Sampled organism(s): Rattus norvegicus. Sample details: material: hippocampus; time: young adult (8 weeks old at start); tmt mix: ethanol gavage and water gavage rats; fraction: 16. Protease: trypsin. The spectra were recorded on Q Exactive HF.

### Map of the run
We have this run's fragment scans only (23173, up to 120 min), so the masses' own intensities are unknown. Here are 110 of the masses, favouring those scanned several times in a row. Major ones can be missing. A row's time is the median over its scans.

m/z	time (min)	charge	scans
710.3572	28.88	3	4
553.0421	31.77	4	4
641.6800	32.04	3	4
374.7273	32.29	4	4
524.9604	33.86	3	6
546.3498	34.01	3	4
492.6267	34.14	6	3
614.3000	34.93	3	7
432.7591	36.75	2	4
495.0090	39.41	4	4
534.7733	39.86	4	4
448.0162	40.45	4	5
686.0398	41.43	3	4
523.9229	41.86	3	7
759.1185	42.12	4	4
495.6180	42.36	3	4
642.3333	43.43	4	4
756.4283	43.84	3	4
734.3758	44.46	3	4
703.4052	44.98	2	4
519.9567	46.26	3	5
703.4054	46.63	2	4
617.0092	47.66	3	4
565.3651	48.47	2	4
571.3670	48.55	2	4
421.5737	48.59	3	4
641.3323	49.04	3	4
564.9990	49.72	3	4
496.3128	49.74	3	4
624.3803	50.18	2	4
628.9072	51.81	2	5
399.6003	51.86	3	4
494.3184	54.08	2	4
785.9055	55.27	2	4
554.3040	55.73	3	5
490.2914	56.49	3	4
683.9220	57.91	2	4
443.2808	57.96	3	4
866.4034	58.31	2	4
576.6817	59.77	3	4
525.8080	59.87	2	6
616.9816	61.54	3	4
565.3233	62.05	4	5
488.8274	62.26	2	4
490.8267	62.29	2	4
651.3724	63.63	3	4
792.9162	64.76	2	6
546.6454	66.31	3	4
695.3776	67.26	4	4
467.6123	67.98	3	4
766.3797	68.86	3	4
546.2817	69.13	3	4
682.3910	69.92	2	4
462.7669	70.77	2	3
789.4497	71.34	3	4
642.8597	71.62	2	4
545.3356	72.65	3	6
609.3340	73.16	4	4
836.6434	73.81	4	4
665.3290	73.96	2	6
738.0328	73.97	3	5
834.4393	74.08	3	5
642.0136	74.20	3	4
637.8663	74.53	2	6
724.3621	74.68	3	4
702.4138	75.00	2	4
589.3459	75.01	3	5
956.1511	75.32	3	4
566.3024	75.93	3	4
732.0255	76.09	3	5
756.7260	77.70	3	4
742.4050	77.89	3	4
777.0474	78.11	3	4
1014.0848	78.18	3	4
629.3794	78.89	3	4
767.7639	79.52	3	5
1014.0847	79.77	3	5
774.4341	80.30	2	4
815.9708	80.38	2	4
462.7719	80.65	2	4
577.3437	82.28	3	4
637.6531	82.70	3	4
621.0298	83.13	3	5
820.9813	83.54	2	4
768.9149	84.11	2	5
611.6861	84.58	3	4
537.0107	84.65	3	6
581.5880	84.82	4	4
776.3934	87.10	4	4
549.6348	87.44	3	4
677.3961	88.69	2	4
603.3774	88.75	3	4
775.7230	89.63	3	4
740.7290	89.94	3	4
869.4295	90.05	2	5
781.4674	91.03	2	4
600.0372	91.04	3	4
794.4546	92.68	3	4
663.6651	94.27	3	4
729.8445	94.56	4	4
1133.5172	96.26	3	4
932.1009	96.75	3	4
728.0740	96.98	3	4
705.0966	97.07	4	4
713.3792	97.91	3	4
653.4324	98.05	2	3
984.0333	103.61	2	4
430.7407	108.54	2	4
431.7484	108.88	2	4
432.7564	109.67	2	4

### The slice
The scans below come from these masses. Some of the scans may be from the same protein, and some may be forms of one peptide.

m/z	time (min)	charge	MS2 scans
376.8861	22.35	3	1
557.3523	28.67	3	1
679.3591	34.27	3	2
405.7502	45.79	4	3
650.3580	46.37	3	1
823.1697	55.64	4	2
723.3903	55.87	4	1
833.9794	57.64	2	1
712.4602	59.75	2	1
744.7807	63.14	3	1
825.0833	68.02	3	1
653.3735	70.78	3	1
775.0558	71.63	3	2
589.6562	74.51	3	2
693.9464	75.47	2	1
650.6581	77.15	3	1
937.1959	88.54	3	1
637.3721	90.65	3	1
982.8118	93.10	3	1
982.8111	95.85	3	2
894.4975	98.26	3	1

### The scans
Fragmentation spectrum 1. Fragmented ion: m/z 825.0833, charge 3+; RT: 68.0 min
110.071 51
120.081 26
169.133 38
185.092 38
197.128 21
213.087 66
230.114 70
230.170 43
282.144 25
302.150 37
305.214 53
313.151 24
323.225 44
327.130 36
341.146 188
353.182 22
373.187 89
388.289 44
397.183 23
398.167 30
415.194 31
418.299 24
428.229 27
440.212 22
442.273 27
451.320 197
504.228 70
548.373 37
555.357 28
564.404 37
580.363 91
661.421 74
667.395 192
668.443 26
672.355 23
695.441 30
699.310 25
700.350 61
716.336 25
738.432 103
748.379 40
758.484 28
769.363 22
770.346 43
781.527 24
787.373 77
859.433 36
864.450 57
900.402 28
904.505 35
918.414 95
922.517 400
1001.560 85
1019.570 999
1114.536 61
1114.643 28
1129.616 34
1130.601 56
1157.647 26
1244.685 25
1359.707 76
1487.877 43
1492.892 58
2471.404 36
Peak identities: y1 451.32 | y2 580.36 | y3 667.40 | y4 738.43 | y6 922.52 | y7 1019.57 | y10 1359.71 | b5 415.19 | b8 716.34 | b9 787.37 | b10 918.41 | b12 1114.54 | y6-H2O 904.51 | y7-H2O 1001.56 | y8-H2O 1129.62 | y8-NH3 1130.60 | b4-NH3 327.13 | b5-H2O 397.18 | b5-NH3 398.17 | b8-NH3 699.31 | b9-H2O 769.36 | b9-NH3 770.35 | b10-H2O 900.40 | internal PV-CO 169.13 | internal PS 185.09 | internal PV 197.13 | internal PD 213.09 | internal PPS 282.14 | internal PFG 302.15 | internal PDQ 341.15 | internal PPSA 353.18 | internal APFG 373.19 | internal VPDQ 440.21 | internal PFGAM 504.23 | F immonium 120.08 | tag ion 305.21
Proposed peptide: QSGAAPFGAMPVPDQPPSASEK(tmtpro)
Conf.: 0.99
Protein: Catenin delta 2 (Ctnnd2, F1M787)

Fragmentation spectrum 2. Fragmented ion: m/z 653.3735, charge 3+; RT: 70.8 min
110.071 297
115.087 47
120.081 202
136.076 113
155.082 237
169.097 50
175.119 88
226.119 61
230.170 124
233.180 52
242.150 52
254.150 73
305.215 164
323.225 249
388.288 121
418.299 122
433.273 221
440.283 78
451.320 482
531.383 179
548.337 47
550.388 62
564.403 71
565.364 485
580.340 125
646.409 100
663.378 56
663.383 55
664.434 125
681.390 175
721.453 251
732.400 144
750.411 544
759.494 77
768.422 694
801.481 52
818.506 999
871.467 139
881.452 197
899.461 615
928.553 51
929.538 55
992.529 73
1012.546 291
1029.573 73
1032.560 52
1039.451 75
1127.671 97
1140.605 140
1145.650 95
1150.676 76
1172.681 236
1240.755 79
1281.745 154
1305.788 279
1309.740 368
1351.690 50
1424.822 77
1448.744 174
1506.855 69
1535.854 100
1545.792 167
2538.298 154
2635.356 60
Peak identities: y1 451.32 | y2 565.36 | y3 664.43 | y4 721.45 | y5 818.51 | b1 433.27 | b2 580.34 | b3 681.39 | b4 768.42 | b5 899.46 | b6 1012.55 | b7 1140.61 | y2-NH3 548.34 | y5-NH3 801.48 | y6-NH3 929.54 | b3-H2O 663.38 | b4-H2O 750.41 | b5-H2O 881.45 | a5 871.47 | internal PG 155.08 | internal QP 226.12 | internal LQ 242.15 | internal PGV 254.15 | F immonium 120.08 | tag ion 305.22
Proposed peptide: (tmtpro)-QFTSMLQPGVNK(tmtpro)
Conf.: 0.99
Protein: Potassium/sodium hyperpolarization-activated cyclic nucleotide-gated channel 1 (Hcn1, Q9JKB0)

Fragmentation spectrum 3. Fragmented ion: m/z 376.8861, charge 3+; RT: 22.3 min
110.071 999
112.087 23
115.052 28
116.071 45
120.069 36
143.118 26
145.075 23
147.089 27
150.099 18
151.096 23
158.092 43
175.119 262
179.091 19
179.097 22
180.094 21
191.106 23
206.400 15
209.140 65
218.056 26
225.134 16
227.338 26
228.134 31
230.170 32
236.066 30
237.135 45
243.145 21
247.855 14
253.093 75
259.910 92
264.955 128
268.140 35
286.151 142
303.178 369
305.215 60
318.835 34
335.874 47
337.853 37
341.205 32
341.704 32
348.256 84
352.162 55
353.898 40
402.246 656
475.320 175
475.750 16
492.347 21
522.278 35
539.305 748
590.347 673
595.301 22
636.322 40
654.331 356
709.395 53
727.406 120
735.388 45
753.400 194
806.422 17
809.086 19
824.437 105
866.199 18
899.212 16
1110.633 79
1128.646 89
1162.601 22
Peak identities: y1 175.12 | y2 303.18 | y3 402.25 | y4 539.31 | y5 654.33 | y6 753.40 | b2 475.32 | b3 590.35 | b4 727.41 | y1-NH3 158.09 | y2-NH3 286.15 | y4-NH3 522.28 | y5-H2O 636.32 | y6-H2O 735.39 | b4-H2O 709.40 | a1 348.26 | precursor 1128.65 | internal HV-CO 209.14 | internal VQ 228.13 | internal HV 237.14 | internal DH 253.09 | internal VDH 352.16 | H immonium 110.07 | R-NH3 immonium 112.09 | tag ion 305.22
Proposed peptide: (tmtpro)-AVDHVQR
Conf.: 0.99
Protein: Tetraspanin (Tspan7, A0A9K3Y7X8)

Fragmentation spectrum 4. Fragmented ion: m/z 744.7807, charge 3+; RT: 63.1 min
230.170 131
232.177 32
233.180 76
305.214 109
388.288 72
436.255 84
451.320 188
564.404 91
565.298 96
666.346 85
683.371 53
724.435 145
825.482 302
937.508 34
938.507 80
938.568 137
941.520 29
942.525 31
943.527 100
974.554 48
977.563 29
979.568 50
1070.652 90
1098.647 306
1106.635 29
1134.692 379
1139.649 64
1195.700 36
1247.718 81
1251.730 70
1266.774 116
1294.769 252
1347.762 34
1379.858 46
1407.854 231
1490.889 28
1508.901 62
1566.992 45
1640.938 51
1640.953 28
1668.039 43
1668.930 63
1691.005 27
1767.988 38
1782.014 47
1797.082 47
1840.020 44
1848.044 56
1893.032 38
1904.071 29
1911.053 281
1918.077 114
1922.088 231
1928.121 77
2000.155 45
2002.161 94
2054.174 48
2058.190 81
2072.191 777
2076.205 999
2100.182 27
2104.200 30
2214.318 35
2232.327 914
Peak identities: y1 451.32 | y2 564.40 | y3 724.44 | y4 825.48 | y5 938.57 | y7 1134.69 | y8 1566.99 | y9 1668.04 | y10 1797.08 | b1 436.26 | b2 565.30 | b3 666.35 | b4 1098.65 | b5 1195.70 | b6 1294.77 | b7 1407.85 | b8 1508.90 | b9 1668.93 | b10 1782.01 | b8-H2O 1490.89 | a4 1070.65 | a6 1266.77 | a7 1379.86 | a9 1640.94 | precursor 2232.33 | tag ion 305.21
Proposed peptide: (tmtpro)-METK(tmtpro)PVITC(cam)LK(tmtpro)
Conf.: 0.99
Protein: Tetraspanin (Tspan7, A0A9K3Y7X8)

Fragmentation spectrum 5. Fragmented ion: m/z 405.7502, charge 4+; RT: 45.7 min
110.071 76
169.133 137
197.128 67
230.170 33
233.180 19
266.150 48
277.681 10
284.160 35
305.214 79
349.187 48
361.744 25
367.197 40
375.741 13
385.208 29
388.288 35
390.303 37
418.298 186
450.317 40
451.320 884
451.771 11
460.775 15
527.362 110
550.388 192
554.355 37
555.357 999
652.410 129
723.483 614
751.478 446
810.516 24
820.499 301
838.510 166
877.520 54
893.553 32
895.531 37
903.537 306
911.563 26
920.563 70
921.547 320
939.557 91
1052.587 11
Peak identities: y1 451.32 | y2 550.39 | b1 418.30 | b2 555.36 | b3 652.41 | b4 751.48 | b5 838.51 | b6 939.56 | b5-H2O 820.50 | b6-H2O 921.55 | b7-H2O 1052.59 | a1 390.30 | a2 527.36 | a4 723.48 | a5 810.52 | a6 911.56 | internal PV-CO 169.13 | internal PV 197.13 | internal PVS-H2O 266.15 | internal PVS 284.16 | internal PVST 385.21 | H immonium 110.07 | tag ion 305.21
Proposed peptide: (tmtpro)-IHPVSTMVK(tmtpro)
Conf.: 0.99
Protein: L-lactate dehydrogenase B chain (Ldhb, P42123)

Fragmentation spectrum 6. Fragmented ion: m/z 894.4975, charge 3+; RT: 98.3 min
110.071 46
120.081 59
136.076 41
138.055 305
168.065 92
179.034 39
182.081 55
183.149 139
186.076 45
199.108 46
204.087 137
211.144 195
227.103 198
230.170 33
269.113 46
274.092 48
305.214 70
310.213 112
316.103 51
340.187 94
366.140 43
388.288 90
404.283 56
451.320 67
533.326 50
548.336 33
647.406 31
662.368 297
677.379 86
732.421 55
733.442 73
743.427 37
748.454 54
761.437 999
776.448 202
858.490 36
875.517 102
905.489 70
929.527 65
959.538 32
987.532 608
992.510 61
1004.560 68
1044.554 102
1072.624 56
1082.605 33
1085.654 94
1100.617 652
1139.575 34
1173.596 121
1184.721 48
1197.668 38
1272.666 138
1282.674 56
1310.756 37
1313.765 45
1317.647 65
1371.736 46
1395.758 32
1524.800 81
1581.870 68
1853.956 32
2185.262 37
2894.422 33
Peak identities: y1 182.08 | y2 269.11 | y5 929.53 | y6 1044.55 | y7 1173.60 | y8 1272.67 | y9 1371.74 | y11 1581.87 | b1 404.28 | b2 533.33 | b3 662.37 | b4 761.44 | b5 858.49 | b6 987.53 | b7 1100.62 | b8 1197.67 | b9 1310.76 | b14 2185.26 | b4-H2O 743.43 | b7-H2O 1082.61 | a4 733.44 | a6 959.54 | a7 1072.62 | internal LP-CO 183.15 | internal PE-CO 199.11 | internal LP 211.14 | internal PE 227.10 | internal PLV 310.21 | internal PEL 340.19 | internal DK(tmtpro) 548.34 | internal DK(tmtpro)V 647.41 | internal EDK(tmtpro) 677.38 | internal K(tmtpro)VES 748.45 | internal VEDK(tmtpro) 776.45 | Y immonium 136.08 | tag ion 305.21
Proposed peptide: (tmtpro)-VEEVPELPLVVEDK(tmtpro)VESY
Conf.: 0.99
Protein: Large ribosomal subunit protein uL4 (Rpl4, P50878)

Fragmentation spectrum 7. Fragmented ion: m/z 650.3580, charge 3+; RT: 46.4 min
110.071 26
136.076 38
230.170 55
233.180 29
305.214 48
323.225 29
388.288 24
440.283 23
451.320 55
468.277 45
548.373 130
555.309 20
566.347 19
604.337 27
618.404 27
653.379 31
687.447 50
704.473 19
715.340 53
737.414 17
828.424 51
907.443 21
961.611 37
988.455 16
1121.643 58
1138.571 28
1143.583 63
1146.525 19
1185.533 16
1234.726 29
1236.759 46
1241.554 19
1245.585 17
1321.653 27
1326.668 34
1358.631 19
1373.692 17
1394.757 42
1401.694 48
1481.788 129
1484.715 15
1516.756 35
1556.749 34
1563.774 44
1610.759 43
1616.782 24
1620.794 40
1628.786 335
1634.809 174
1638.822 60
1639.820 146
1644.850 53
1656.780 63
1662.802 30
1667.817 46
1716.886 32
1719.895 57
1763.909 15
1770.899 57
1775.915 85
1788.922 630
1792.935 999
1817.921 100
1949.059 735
Peak identities: y1 451.32 | y2 548.37 | y3 704.47 | y6 961.61 | y7 1121.64 | y8 1234.73 | y9 1394.76 | y10 1481.79 | b1 468.28 | b2 555.31 | b3 715.34 | b4 828.42 | b5 988.46 | b7 1146.53 | b8 1245.59 | b9 1401.69 | y3-NH3 687.45 | a1 440.28 | a9 1373.69 | precursor 1949.06 | Y immonium 136.08 | tag ion 305.21
Proposed peptide: (tmtpro)-YSC(cam)LC(cam)SAVRPK(tmtpro)
Conf.: 0.99
Protein: E3 ubiquitin-protein ligase TRIM32 (Trim32, Q66H79)

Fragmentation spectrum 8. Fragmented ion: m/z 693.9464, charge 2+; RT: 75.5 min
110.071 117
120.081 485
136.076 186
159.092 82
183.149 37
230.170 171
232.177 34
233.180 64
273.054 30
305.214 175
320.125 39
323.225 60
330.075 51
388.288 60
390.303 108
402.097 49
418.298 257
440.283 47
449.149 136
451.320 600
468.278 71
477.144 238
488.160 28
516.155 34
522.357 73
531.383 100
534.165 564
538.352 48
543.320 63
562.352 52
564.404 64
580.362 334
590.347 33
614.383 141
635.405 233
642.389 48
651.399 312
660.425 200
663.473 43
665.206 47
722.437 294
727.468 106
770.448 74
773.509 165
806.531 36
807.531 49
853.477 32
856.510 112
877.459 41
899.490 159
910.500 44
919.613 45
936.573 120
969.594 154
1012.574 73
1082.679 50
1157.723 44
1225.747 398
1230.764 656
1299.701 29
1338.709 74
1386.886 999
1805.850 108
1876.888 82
Peak identities: no assignments
Proposed peptide: unknown

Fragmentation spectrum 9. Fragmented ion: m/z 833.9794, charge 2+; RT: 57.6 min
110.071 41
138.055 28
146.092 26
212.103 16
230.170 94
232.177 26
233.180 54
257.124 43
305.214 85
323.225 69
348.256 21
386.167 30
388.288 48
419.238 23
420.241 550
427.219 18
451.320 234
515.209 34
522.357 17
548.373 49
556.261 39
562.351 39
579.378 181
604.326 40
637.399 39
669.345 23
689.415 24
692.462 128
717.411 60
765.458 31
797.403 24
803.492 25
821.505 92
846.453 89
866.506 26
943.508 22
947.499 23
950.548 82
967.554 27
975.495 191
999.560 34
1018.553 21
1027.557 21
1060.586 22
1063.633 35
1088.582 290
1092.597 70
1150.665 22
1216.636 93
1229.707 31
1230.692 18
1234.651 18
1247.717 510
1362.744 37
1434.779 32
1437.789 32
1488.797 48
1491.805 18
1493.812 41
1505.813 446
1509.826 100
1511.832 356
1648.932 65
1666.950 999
Peak identities: y1 451.32 | y2 579.38 | y3 692.46 | y4 821.51 | y5 950.55 | y6 1063.63 | y7 1150.67 | y8 1247.72 | b1 420.24 | b3 604.33 | b4 717.41 | b5 846.45 | b6 975.50 | b7 1088.58 | b8 1216.64 | y2-NH3 562.35 | y4-H2O 803.49 | y8-H2O 1229.71 | y8-NH3 1230.69 | a4 689.42 | a6 947.50 | a7 1060.59 | precursor 1666.95 | internal PSLE 427.22 | internal PSLEE 556.26 | internal PSLEEI 669.35 | tag ion 305.21
Proposed peptide: (tmtpro)-DPSLEEIQK(tmtpro)
Conf.: 0.99
Protein: Stathmin-4 (Stmn4, P63043)

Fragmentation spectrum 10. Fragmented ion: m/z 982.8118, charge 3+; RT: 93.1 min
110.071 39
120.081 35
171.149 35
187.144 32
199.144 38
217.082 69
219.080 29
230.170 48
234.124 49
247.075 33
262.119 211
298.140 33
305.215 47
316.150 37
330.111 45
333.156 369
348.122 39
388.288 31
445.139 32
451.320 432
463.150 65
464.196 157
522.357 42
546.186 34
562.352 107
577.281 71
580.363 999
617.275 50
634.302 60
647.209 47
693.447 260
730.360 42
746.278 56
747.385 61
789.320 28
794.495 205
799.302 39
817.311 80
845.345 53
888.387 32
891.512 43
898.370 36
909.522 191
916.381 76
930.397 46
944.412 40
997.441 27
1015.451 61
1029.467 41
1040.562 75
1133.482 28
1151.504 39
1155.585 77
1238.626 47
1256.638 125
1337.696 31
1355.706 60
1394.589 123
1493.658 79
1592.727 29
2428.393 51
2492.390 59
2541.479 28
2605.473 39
Peak identities: y1 451.32 | y2 580.36 | y3 693.45 | y4 794.50 | y5 909.52 | y6 1040.56 | y7 1155.59 | y8 1256.64 | y9 1355.71 | b2 262.12 | b3 333.16 | b4 464.20 | b5 577.28 | b6 634.30 | b7 747.39 | y2-H2O 562.35 | y5-H2O 891.51 | y8-H2O 1238.63 | y9-H2O 1337.70 | b6-NH3 617.28 | b7-NH3 730.36 | b11-NH3 1133.48 | a2 234.12 | internal VV-CO 171.15 | internal VV 199.14 | internal TD 217.08 | internal DM-CO 219.08 | internal DM 247.08 | internal VTD-H2O 298.14 | internal VTD 316.15 | internal TDM-H2O 330.11 | internal TDM 348.12 | internal TDMD 463.15 | F immonium 120.08 | tag ion 305.22
Proposed peptide: NFAMIGLGC(cam)GEGGEVVVTDMDTIEK(tmtpro)
Conf.: 0.99
Protein: Ubiquitin-like modifier-activating enzyme 1 (Uba1, Q5U300)

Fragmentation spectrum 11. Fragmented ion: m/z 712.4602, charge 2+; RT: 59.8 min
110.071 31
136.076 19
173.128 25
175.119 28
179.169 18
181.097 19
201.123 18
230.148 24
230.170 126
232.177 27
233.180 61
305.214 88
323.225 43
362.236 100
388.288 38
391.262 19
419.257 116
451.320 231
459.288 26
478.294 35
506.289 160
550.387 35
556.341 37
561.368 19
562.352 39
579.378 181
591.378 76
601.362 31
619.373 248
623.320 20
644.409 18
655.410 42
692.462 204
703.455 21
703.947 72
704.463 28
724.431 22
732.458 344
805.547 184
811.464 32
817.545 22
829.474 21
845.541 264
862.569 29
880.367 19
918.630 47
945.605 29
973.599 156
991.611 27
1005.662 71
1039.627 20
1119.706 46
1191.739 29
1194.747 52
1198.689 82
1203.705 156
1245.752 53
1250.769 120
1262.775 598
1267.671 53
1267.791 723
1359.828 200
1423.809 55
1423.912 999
Peak identities: y1 451.32 | y2 579.38 | y3 692.46 | y4 805.55 | y5 918.63 | y6 1005.66 | b1 419.26 | b2 506.29 | b3 619.37 | b4 732.46 | b5 845.54 | b6 973.60 | y2-H2O 561.37 | y2-NH3 562.35 | b3-H2O 601.36 | a1 391.26 | a2 478.29 | a3 591.38 | a4 704.46 | a5 817.55 | a6 945.61 | precursor-H2O^2 703.46 | precursor-NH3^2 703.95 | precursor 1423.91 | tag ion 305.21
Proposed peptide: (tmtpro)-NSILLQK(tmtpro)
Conf.: 0.90
Protein: Potassium/sodium hyperpolarization-activated cyclic nucleotide-gated channel 1 (Hcn1, Q9JKB0)

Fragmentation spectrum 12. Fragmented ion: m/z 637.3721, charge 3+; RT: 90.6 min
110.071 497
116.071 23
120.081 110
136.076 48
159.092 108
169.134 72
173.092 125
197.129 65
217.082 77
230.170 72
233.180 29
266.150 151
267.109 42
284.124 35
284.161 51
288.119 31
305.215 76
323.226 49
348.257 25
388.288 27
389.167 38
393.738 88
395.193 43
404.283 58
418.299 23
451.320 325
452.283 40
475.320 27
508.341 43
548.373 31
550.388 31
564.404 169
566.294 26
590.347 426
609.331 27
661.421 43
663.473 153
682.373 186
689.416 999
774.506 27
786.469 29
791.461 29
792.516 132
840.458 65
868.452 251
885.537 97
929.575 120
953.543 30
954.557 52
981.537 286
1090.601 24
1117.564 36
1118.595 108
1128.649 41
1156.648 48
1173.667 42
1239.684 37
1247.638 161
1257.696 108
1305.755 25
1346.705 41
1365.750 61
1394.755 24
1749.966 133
Peak identities: y1 451.32 | y2 564.40 | y3 663.47 | y4 792.52 | y5 929.58 | b1 452.28 | b3 682.37 | b4 868.45 | b5 981.54 | b6 1118.60 | b7 1247.64 | b8 1346.71 | y4-H2O 774.51 | a4 840.46 | a5 953.54 | a6 1090.60 | internal HE 267.11 | H immonium 110.07 | F immonium 120.08 | W immonium 159.09 | tag ion 305.22
Proposed peptide: (tmtpro)-FTEWLHEVLK(tmtpro)
Conf.: 0.99
Protein: Glutamine-rich 1 (Qrich1, A0A8I6AW46)

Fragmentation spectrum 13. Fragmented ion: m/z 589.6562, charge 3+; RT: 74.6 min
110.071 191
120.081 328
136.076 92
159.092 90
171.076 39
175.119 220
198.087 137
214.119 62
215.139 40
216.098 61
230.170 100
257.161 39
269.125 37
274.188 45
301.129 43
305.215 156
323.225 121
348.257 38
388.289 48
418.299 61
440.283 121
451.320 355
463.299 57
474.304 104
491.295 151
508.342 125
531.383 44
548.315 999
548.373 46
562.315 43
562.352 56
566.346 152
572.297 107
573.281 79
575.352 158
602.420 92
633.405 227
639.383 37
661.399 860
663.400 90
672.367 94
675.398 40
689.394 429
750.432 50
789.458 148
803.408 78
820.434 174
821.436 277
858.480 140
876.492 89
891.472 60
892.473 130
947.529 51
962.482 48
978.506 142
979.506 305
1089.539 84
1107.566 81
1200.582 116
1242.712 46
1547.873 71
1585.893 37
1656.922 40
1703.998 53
Peak identities: y1 175.12 | y2 274.19 | y4 474.30 | y5 575.35 | y6 689.39 | y7 820.43 | y8 891.47 | y9 978.51 | b1 491.30 | b2 548.32 | b3 661.40 | b4 789.46 | b5 876.49 | b6 947.53 | y2-NH3 257.16 | y6-NH3 672.37 | y7-NH3 803.41 | y10-NH3 1089.54 | b5-H2O 858.48 | a1 463.30 | a3 633.41 | internal QS-H2O 198.09 | internal QS 216.10 | W immonium 159.09 | tag ion 305.22
Proposed peptide: (tmtpro)-WGIQSAMNTSIVR
Conf.: 0.99
Protein: DnaJ homolog subfamily C member 11 (Dnajc11, A6IUF7)

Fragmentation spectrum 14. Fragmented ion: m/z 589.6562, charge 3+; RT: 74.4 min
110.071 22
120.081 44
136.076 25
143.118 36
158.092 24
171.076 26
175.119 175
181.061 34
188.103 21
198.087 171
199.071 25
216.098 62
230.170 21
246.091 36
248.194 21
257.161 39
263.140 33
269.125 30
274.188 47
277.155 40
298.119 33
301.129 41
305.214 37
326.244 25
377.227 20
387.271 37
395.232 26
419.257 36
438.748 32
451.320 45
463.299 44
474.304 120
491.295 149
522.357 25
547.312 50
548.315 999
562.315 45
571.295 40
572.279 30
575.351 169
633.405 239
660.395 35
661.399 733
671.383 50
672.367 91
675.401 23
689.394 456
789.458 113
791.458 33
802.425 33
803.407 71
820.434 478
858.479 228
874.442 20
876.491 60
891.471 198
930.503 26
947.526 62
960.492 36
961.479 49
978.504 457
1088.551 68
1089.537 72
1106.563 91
The same precursor as scan 13 and at about the same time. Recurring here: that scan's y1, y2, y4, y5, y6, y7, y8 and y9.
Peak identities: y1 175.12 | y2 274.19 | y3 387.27 | y4 474.30 | y5 575.35 | y6 689.39 | y7 820.43 | y8 891.47 | y9 978.50 | y10 1106.56 | b1 491.30 | b2 548.32 | b3 661.40 | b4 789.46 | b5 876.49 | b6 947.53 | y1-NH3 158.09 | y2-NH3 257.16 | y6-H2O 671.38 | y6-NH3 672.37 | y7-H2O 802.43 | y7-NH3 803.41 | y8-NH3 874.44 | y9-H2O 960.49 | y9-NH3 961.48 | y10-H2O 1088.55 | y10-NH3 1089.54 | b5-H2O 858.48 | b6-NH3 930.50 | a1 463.30 | a3 633.41 | internal QS-CO 188.10 | internal QS-H2O 198.09 | internal QS 216.10 | internal MN 246.09 | tag ion 305.21
Proposed peptide: (tmtpro)-WGIQSAMNTSIVR
Conf.: 0.99
Protein: DnaJ homolog subfamily C member 11 (Dnajc11, A6IUF7)

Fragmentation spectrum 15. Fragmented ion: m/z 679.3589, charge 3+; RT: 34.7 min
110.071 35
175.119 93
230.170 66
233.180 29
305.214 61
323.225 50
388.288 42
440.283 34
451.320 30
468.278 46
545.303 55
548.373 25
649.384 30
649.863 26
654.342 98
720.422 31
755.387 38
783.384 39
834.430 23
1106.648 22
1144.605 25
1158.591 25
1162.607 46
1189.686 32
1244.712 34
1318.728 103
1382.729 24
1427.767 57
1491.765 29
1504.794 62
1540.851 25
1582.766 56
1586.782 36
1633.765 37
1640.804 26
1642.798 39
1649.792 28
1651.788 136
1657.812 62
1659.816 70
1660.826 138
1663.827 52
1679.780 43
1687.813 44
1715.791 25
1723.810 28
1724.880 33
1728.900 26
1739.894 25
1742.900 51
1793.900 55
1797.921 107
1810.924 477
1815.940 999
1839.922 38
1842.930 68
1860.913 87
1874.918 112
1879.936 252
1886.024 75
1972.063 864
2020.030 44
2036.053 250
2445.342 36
Peak identities: y1 175.12 | y4 545.30 | y6 1106.65 | y8 1382.73 | b1 468.28 | b3 654.34 | b4 783.38 | b7 1491.77 | y7-CH4SO 1189.69 | y8-CH4SO 1318.73 | y10-CH4SO 1504.79 | b7-CH4SO 1427.77 | b8-CH4SO 1540.85 | a1 440.28 | a4 755.39 | precursor 2036.05 | tag ion 305.21
Proposed peptide: (tmtpro)-YADEM(ox)K(tmtpro)EIQER
Conf.: 0.90
Protein: Transcriptional regulator protein Pur-beta (Purb, Q68A21)

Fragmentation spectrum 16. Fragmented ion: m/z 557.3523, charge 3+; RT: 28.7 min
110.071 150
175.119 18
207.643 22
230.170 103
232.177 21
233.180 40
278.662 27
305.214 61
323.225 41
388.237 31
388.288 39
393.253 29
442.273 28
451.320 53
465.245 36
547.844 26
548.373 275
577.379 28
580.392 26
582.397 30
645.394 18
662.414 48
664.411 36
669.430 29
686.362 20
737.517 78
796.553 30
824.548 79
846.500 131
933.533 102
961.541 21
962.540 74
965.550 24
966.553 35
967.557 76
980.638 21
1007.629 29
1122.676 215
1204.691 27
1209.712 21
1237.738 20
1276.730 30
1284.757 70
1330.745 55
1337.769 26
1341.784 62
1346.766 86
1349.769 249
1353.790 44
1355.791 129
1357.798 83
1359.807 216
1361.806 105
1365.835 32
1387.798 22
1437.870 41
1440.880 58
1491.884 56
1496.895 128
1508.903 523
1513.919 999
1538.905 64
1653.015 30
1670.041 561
Peak identities: y1 451.32 | y2 548.37 | y3 662.41 | y5 846.50 | y6 933.53 | b1 737.52 | b2 824.55 | b5 1122.68 | y3-NH3 645.39 | a2 796.55 | precursor 1670.04 | tag ion 305.21
Proposed peptide: (tmtpro)-K(tmtpro)SPSNPK(tmtpro)
Conf.: 0.99
Protein: Glutamine-rich 1 (Qrich1, A0A8I6AW46)

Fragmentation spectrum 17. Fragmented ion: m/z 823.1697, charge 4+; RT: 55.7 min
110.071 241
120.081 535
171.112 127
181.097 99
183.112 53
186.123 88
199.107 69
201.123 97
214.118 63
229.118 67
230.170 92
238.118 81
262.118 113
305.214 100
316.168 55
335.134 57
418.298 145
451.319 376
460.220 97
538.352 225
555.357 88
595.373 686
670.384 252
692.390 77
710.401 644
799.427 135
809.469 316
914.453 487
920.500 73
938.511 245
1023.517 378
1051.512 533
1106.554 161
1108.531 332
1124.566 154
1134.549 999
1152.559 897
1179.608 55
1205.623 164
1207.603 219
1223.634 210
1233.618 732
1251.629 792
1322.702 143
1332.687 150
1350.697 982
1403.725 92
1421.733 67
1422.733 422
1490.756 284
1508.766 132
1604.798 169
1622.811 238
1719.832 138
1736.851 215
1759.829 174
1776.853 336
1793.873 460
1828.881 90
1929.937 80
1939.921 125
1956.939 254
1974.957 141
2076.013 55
Peak identities: y1 451.32 | y2 538.35 | y3 595.37 | y4 710.40 | y5 809.47 | y6 938.51 | b1 418.30 | b2 555.36 | b3 670.38 | b4 799.43 | b5 914.45 | b6 1051.51 | b7 1152.56 | b8 1251.63 | b9 1350.70 | b10 1421.73 | b11 1508.77 | b12 1622.81 | b13 1736.85 | b14 1793.87 | y4-H2O 692.39 | y6-H2O 920.50 | y20-H2O^2 1179.61 | b7-H2O 1134.55 | b8-H2O 1233.62 | b9-H2O 1332.69 | b10-H2O 1403.73 | b11-H2O 1490.76 | b12-H2O 1604.80 | b13-NH3 1719.83 | b14-NH3 1776.85 | b16-NH3 1974.96 | a6 1023.52 | a7 1124.57 | a8 1223.63 | a9 1322.70 | internal VA 171.11 | internal PT-H2O 181.10 | internal TV-H2O 183.11 | internal NV-CO 186.12 | internal PT 199.11 | internal TV 201.12 | internal NV 214.12 | internal VE 229.12 | internal FN 262.12 | internal PTFN 460.22 | H immonium 110.07 | F immonium 120.08 | tag ion 305.21
Proposed peptide: (tmtpro)-LHDEDHTVVASNNGPTFNVEVDGSK(tmtpro)
Conf.: 0.99
Protein: Propionyl-CoA carboxylase alpha chain, mitochondrial (Pcca, P14882)

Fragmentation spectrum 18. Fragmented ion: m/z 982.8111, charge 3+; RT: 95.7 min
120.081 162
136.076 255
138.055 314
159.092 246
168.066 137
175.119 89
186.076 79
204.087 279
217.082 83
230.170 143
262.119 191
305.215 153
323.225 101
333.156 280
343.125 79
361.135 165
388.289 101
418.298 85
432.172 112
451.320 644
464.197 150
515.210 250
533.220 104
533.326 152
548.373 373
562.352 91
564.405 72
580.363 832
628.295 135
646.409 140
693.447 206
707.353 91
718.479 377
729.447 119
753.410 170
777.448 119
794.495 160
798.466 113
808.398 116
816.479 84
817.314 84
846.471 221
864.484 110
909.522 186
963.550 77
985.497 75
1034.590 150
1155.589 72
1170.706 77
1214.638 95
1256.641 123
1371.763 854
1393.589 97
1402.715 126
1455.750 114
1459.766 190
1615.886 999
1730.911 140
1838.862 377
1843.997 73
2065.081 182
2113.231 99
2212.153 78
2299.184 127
The same precursor as scan 10, but 3 min later. Recurring here: that scan's b4, y1, y2, y3, y4, y5, y7 and y8.
Peak identities: y1 451.32 | y2 580.36 | y3 693.45 | y4 794.50 | y5 909.52 | y7 1155.59 | y8 1256.64 | b2 262.12 | b3 333.16 | b4 464.20 | b14 1393.59 | y2-H2O 562.35 | F immonium 120.08 | tag ion 305.22
Proposed peptide: NFAMIGLGC(cam)GEGGEVVVTDMDTIEK(tmtpro)
Conf.: 0.90
Protein: Ubiquitin-like modifier-activating enzyme 1 (Uba1, Q5U300)

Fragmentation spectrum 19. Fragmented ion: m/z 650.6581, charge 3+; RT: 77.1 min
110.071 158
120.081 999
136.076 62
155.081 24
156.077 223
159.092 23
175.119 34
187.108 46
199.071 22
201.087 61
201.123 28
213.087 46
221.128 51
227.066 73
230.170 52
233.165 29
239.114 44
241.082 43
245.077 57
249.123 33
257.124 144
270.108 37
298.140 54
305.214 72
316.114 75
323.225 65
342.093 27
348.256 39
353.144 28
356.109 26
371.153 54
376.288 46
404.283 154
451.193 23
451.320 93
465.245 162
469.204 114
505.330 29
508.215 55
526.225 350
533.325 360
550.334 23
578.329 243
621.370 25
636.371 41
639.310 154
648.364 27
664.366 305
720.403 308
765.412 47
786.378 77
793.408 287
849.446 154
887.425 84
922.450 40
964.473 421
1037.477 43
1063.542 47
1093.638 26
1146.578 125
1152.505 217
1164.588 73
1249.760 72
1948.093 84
Peak identities: y1 156.08 | y2 257.12 | y4 469.20 | y5 526.23 | y6 639.31 | y7 786.38 | y8 887.43 | b1 465.25 | b2 578.33 | b4 720.40 | b5 849.45 | b6 964.47 | b7 1063.54 | b8 1164.59 | y2-H2O 239.11 | y4-H2O 451.19 | y5-H2O 508.22 | b8-H2O 1146.58 | a2 550.33 | a3 621.37 | internal GP 155.08 | internal AE 201.09 | internal VT 201.12 | internal PD 213.09 | internal TF-CO 221.13 | internal ED-H2O 227.07 | internal ED 245.08 | internal TF 249.12 | internal GPD 270.11 | internal AED 316.11 | internal GPDT 371.15 | H immonium 110.07 | F immonium 120.08 | tag ion 305.21
Proposed peptide: (tmtpro)-C(cam)LAAEDVTFIGPDTH
Conf.: 0.99
Protein: Propionyl-CoA carboxylase alpha chain, mitochondrial (Pcca, P14882)

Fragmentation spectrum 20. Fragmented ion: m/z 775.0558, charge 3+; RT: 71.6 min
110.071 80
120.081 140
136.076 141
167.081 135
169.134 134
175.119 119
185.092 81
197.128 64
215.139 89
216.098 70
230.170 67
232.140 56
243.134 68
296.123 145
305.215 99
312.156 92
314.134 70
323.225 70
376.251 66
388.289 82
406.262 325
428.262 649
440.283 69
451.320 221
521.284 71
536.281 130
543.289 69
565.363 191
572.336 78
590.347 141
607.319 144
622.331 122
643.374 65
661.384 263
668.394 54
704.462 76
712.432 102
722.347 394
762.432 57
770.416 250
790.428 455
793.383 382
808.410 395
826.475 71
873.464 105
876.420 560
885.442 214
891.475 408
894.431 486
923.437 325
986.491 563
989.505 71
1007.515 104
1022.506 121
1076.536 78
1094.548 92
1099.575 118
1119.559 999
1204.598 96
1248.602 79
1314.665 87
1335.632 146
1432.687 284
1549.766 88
Peak identities: y1 175.12 | y4 521.28 | y5 622.33 | y6 808.41 | y7 923.44 | y8 1022.51 | y9 1119.56 | y10 1248.60 | y11 1335.63 | y12 1432.69 | b1 406.26 | b3 590.35 | b4 661.38 | b5 790.43 | b6 891.48 | b9 1204.60 | b3-H2O 572.34 | b4-H2O 643.37 | b6-H2O 873.46 | a5 762.43 | internal PS-H2O 167.08 | internal PV-CO 169.13 | internal PS 185.09 | internal PV 197.13 | internal PSE-H2O 296.12 | internal PVD 312.16 | internal PSE 314.13 | F immonium 120.08 | tag ion 305.22
Proposed peptide: (tmtpro)-TPSAETPSEPVDWTFAQR
Conf.: 0.99
Protein: Kinesin-like protein KIF1B (Kif1b, O88658)

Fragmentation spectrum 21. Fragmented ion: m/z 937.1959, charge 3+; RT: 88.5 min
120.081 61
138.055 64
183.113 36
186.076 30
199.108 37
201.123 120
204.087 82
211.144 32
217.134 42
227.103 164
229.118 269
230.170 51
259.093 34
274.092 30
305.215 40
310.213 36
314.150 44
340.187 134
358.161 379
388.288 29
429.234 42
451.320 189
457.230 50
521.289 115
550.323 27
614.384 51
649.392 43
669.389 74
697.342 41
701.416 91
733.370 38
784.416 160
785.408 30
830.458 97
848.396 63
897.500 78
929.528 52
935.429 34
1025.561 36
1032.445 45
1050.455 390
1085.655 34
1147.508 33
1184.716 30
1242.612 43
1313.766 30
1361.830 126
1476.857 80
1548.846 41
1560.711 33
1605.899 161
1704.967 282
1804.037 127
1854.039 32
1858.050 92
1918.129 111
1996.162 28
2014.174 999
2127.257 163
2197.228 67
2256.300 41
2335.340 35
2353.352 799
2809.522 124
Peak identities: y1 451.32 | y2 614.38 | y3 701.42 | y4 830.46 | y5 929.53 | y6 1361.83 | y7 1476.86 | y8 1605.90 | y9 1704.97 | y10 1804.04 | y12 2014.17 | y13 2127.26 | y14 2256.30 | y15 2353.35 | b2 229.12 | b3 358.16 | b4 457.23 | y12-H2O 1996.16 | y15-H2O 2335.34 | a2 201.12 | a4 429.23 | internal PE-CO 199.11 | internal LP 211.14 | internal PE 227.10 | internal EE 259.09 | internal PLV 310.21 | internal PEL 340.19 | internal PELPL 550.32 | internal PELPLV 649.39 | tag ion 305.22
Proposed peptide: VEEVPELPLVVEDK(tmtpro)VESYK(tmtpro)
Conf.: 0.99
Protein: Large ribosomal subunit protein uL4 (Rpl4, P50878)

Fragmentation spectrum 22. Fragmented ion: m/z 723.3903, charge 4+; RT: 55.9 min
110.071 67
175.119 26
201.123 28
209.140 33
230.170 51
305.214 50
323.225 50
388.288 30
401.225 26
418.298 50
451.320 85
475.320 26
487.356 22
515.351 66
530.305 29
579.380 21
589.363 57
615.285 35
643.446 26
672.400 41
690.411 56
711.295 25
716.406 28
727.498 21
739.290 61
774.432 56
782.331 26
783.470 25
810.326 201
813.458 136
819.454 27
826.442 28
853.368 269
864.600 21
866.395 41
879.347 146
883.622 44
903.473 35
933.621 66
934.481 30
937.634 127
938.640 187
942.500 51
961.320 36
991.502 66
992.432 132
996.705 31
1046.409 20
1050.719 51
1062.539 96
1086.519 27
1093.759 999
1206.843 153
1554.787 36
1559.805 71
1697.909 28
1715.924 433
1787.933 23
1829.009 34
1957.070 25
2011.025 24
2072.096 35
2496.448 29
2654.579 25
Peak identities: y1 175.12 | y5 530.31 | y7 716.41 | y8 813.46 | y9 942.50 | y13 1715.92 | y14 1829.01 | y16 1957.07 | y17 2072.10 | b1 418.30 | b2 475.32 | b3 589.36 | b4 690.41 | b5 819.45 | b6 934.48 | b7 991.50 | b8 1062.54 | y13-H2O 1697.91 | b4-H2O 672.40 | internal LPK(tmtpro) 643.45 | internal PK(tmtpro)ED 774.43 | internal PK(tmtpro)EDE 903.47 | tag ion 305.21
Proposed peptide: (tmtpro)-IGNTEDGALPK(tmtpro)EDEPSVGQVAR
Conf.: 0.99
Protein: (E3-independent) E2 ubiquitin-conjugating enzyme (Ube2o, A0A8I6A0W6)

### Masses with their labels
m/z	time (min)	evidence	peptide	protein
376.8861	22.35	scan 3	(tmtpro)-AVDHVQR	Tspan7
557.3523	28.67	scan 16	(tmtpro)-K(tmtpro)SPSNPK(tmtpro)	Qrich1
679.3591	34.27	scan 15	(tmtpro)-YADEM(ox)K(tmtpro)EIQER	Purb
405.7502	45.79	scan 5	(tmtpro)-IHPVSTMVK(tmtpro)	Ldhb
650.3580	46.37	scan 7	(tmtpro)-YSC(cam)LC(cam)SAVRPK(tmtpro)	Trim32
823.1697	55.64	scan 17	(tmtpro)-LHDEDHTVVASNNGPTFNVEVDGSK(tmtpro)	Pcca
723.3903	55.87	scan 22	(tmtpro)-IGNTEDGALPK(tmtpro)EDEPSVGQVAR	Ube2o
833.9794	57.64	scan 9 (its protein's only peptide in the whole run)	(tmtpro)-DPSLEEIQK(tmtpro)	Stmn4 (rests on one peptide)
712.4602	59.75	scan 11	(tmtpro)-NSILLQK(tmtpro)	Hcn1
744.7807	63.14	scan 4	(tmtpro)-METK(tmtpro)PVITC(cam)LK(tmtpro)	Tspan7
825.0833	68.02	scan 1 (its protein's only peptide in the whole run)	QSGAAPFGAMPVPDQPPSASEK(tmtpro)	Ctnnd2 (rests on one peptide)
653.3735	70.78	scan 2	(tmtpro)-QFTSMLQPGVNK(tmtpro)	Hcn1
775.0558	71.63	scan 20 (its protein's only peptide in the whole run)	(tmtpro)-TPSAETPSEPVDWTFAQR	Kif1b (rests on one peptide)
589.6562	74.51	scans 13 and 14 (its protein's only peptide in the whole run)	(tmtpro)-WGIQSAMNTSIVR	Dnajc11 (rests on one peptide)
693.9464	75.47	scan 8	no label	-
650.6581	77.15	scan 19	(tmtpro)-C(cam)LAAEDVTFIGPDTH	Pcca
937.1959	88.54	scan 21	VEEVPELPLVVEDK(tmtpro)VESYK(tmtpro)	Rpl4
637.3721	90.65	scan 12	(tmtpro)-FTEWLHEVLK(tmtpro)	Qrich1
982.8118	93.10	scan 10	NFAMIGLGC(cam)GEGGEVVVTDMDTIEK(tmtpro)	Uba1
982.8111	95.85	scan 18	NFAMIGLGC(cam)GEGGEVVVTDMDTIEK(tmtpro)	Uba1
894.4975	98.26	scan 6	(tmtpro)-VEEVPELPLVVEDK(tmtpro)VESY	Rpl4

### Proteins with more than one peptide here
- Scans 2 and 11: 2 peptides of Potassium/sodium hyperpolarization-activated cyclic nucleotide-gated channel 1 (Hcn1, Q9JKB0). These scans cover residues 86-97 and 587-593 of its 902 residues.
- Scans 3 and 4: 2 peptides of Tetraspanin (Tspan7, A0A9K3Y7X8). These scans cover residues 6-16 and 140-146 of its 249 residues.
- Scans 6 and 21: 2 peptides of Large ribosomal subunit protein uL4 (Rpl4, P50878). These scans cover residues 144-162 of its 421 residues.
- Scans 12 and 16: 2 peptides of Glutamine-rich 1 (Qrich1, A0A8I6AW46). These scans cover residues 578-587 and 657-663 of its 777 residues.
- Scans 17 and 19: 2 peptides of Propionyl-CoA carboxylase alpha chain, mitochondrial (Pcca, P14882). These scans cover residues 164-178 and 574-598 of its 737 residues.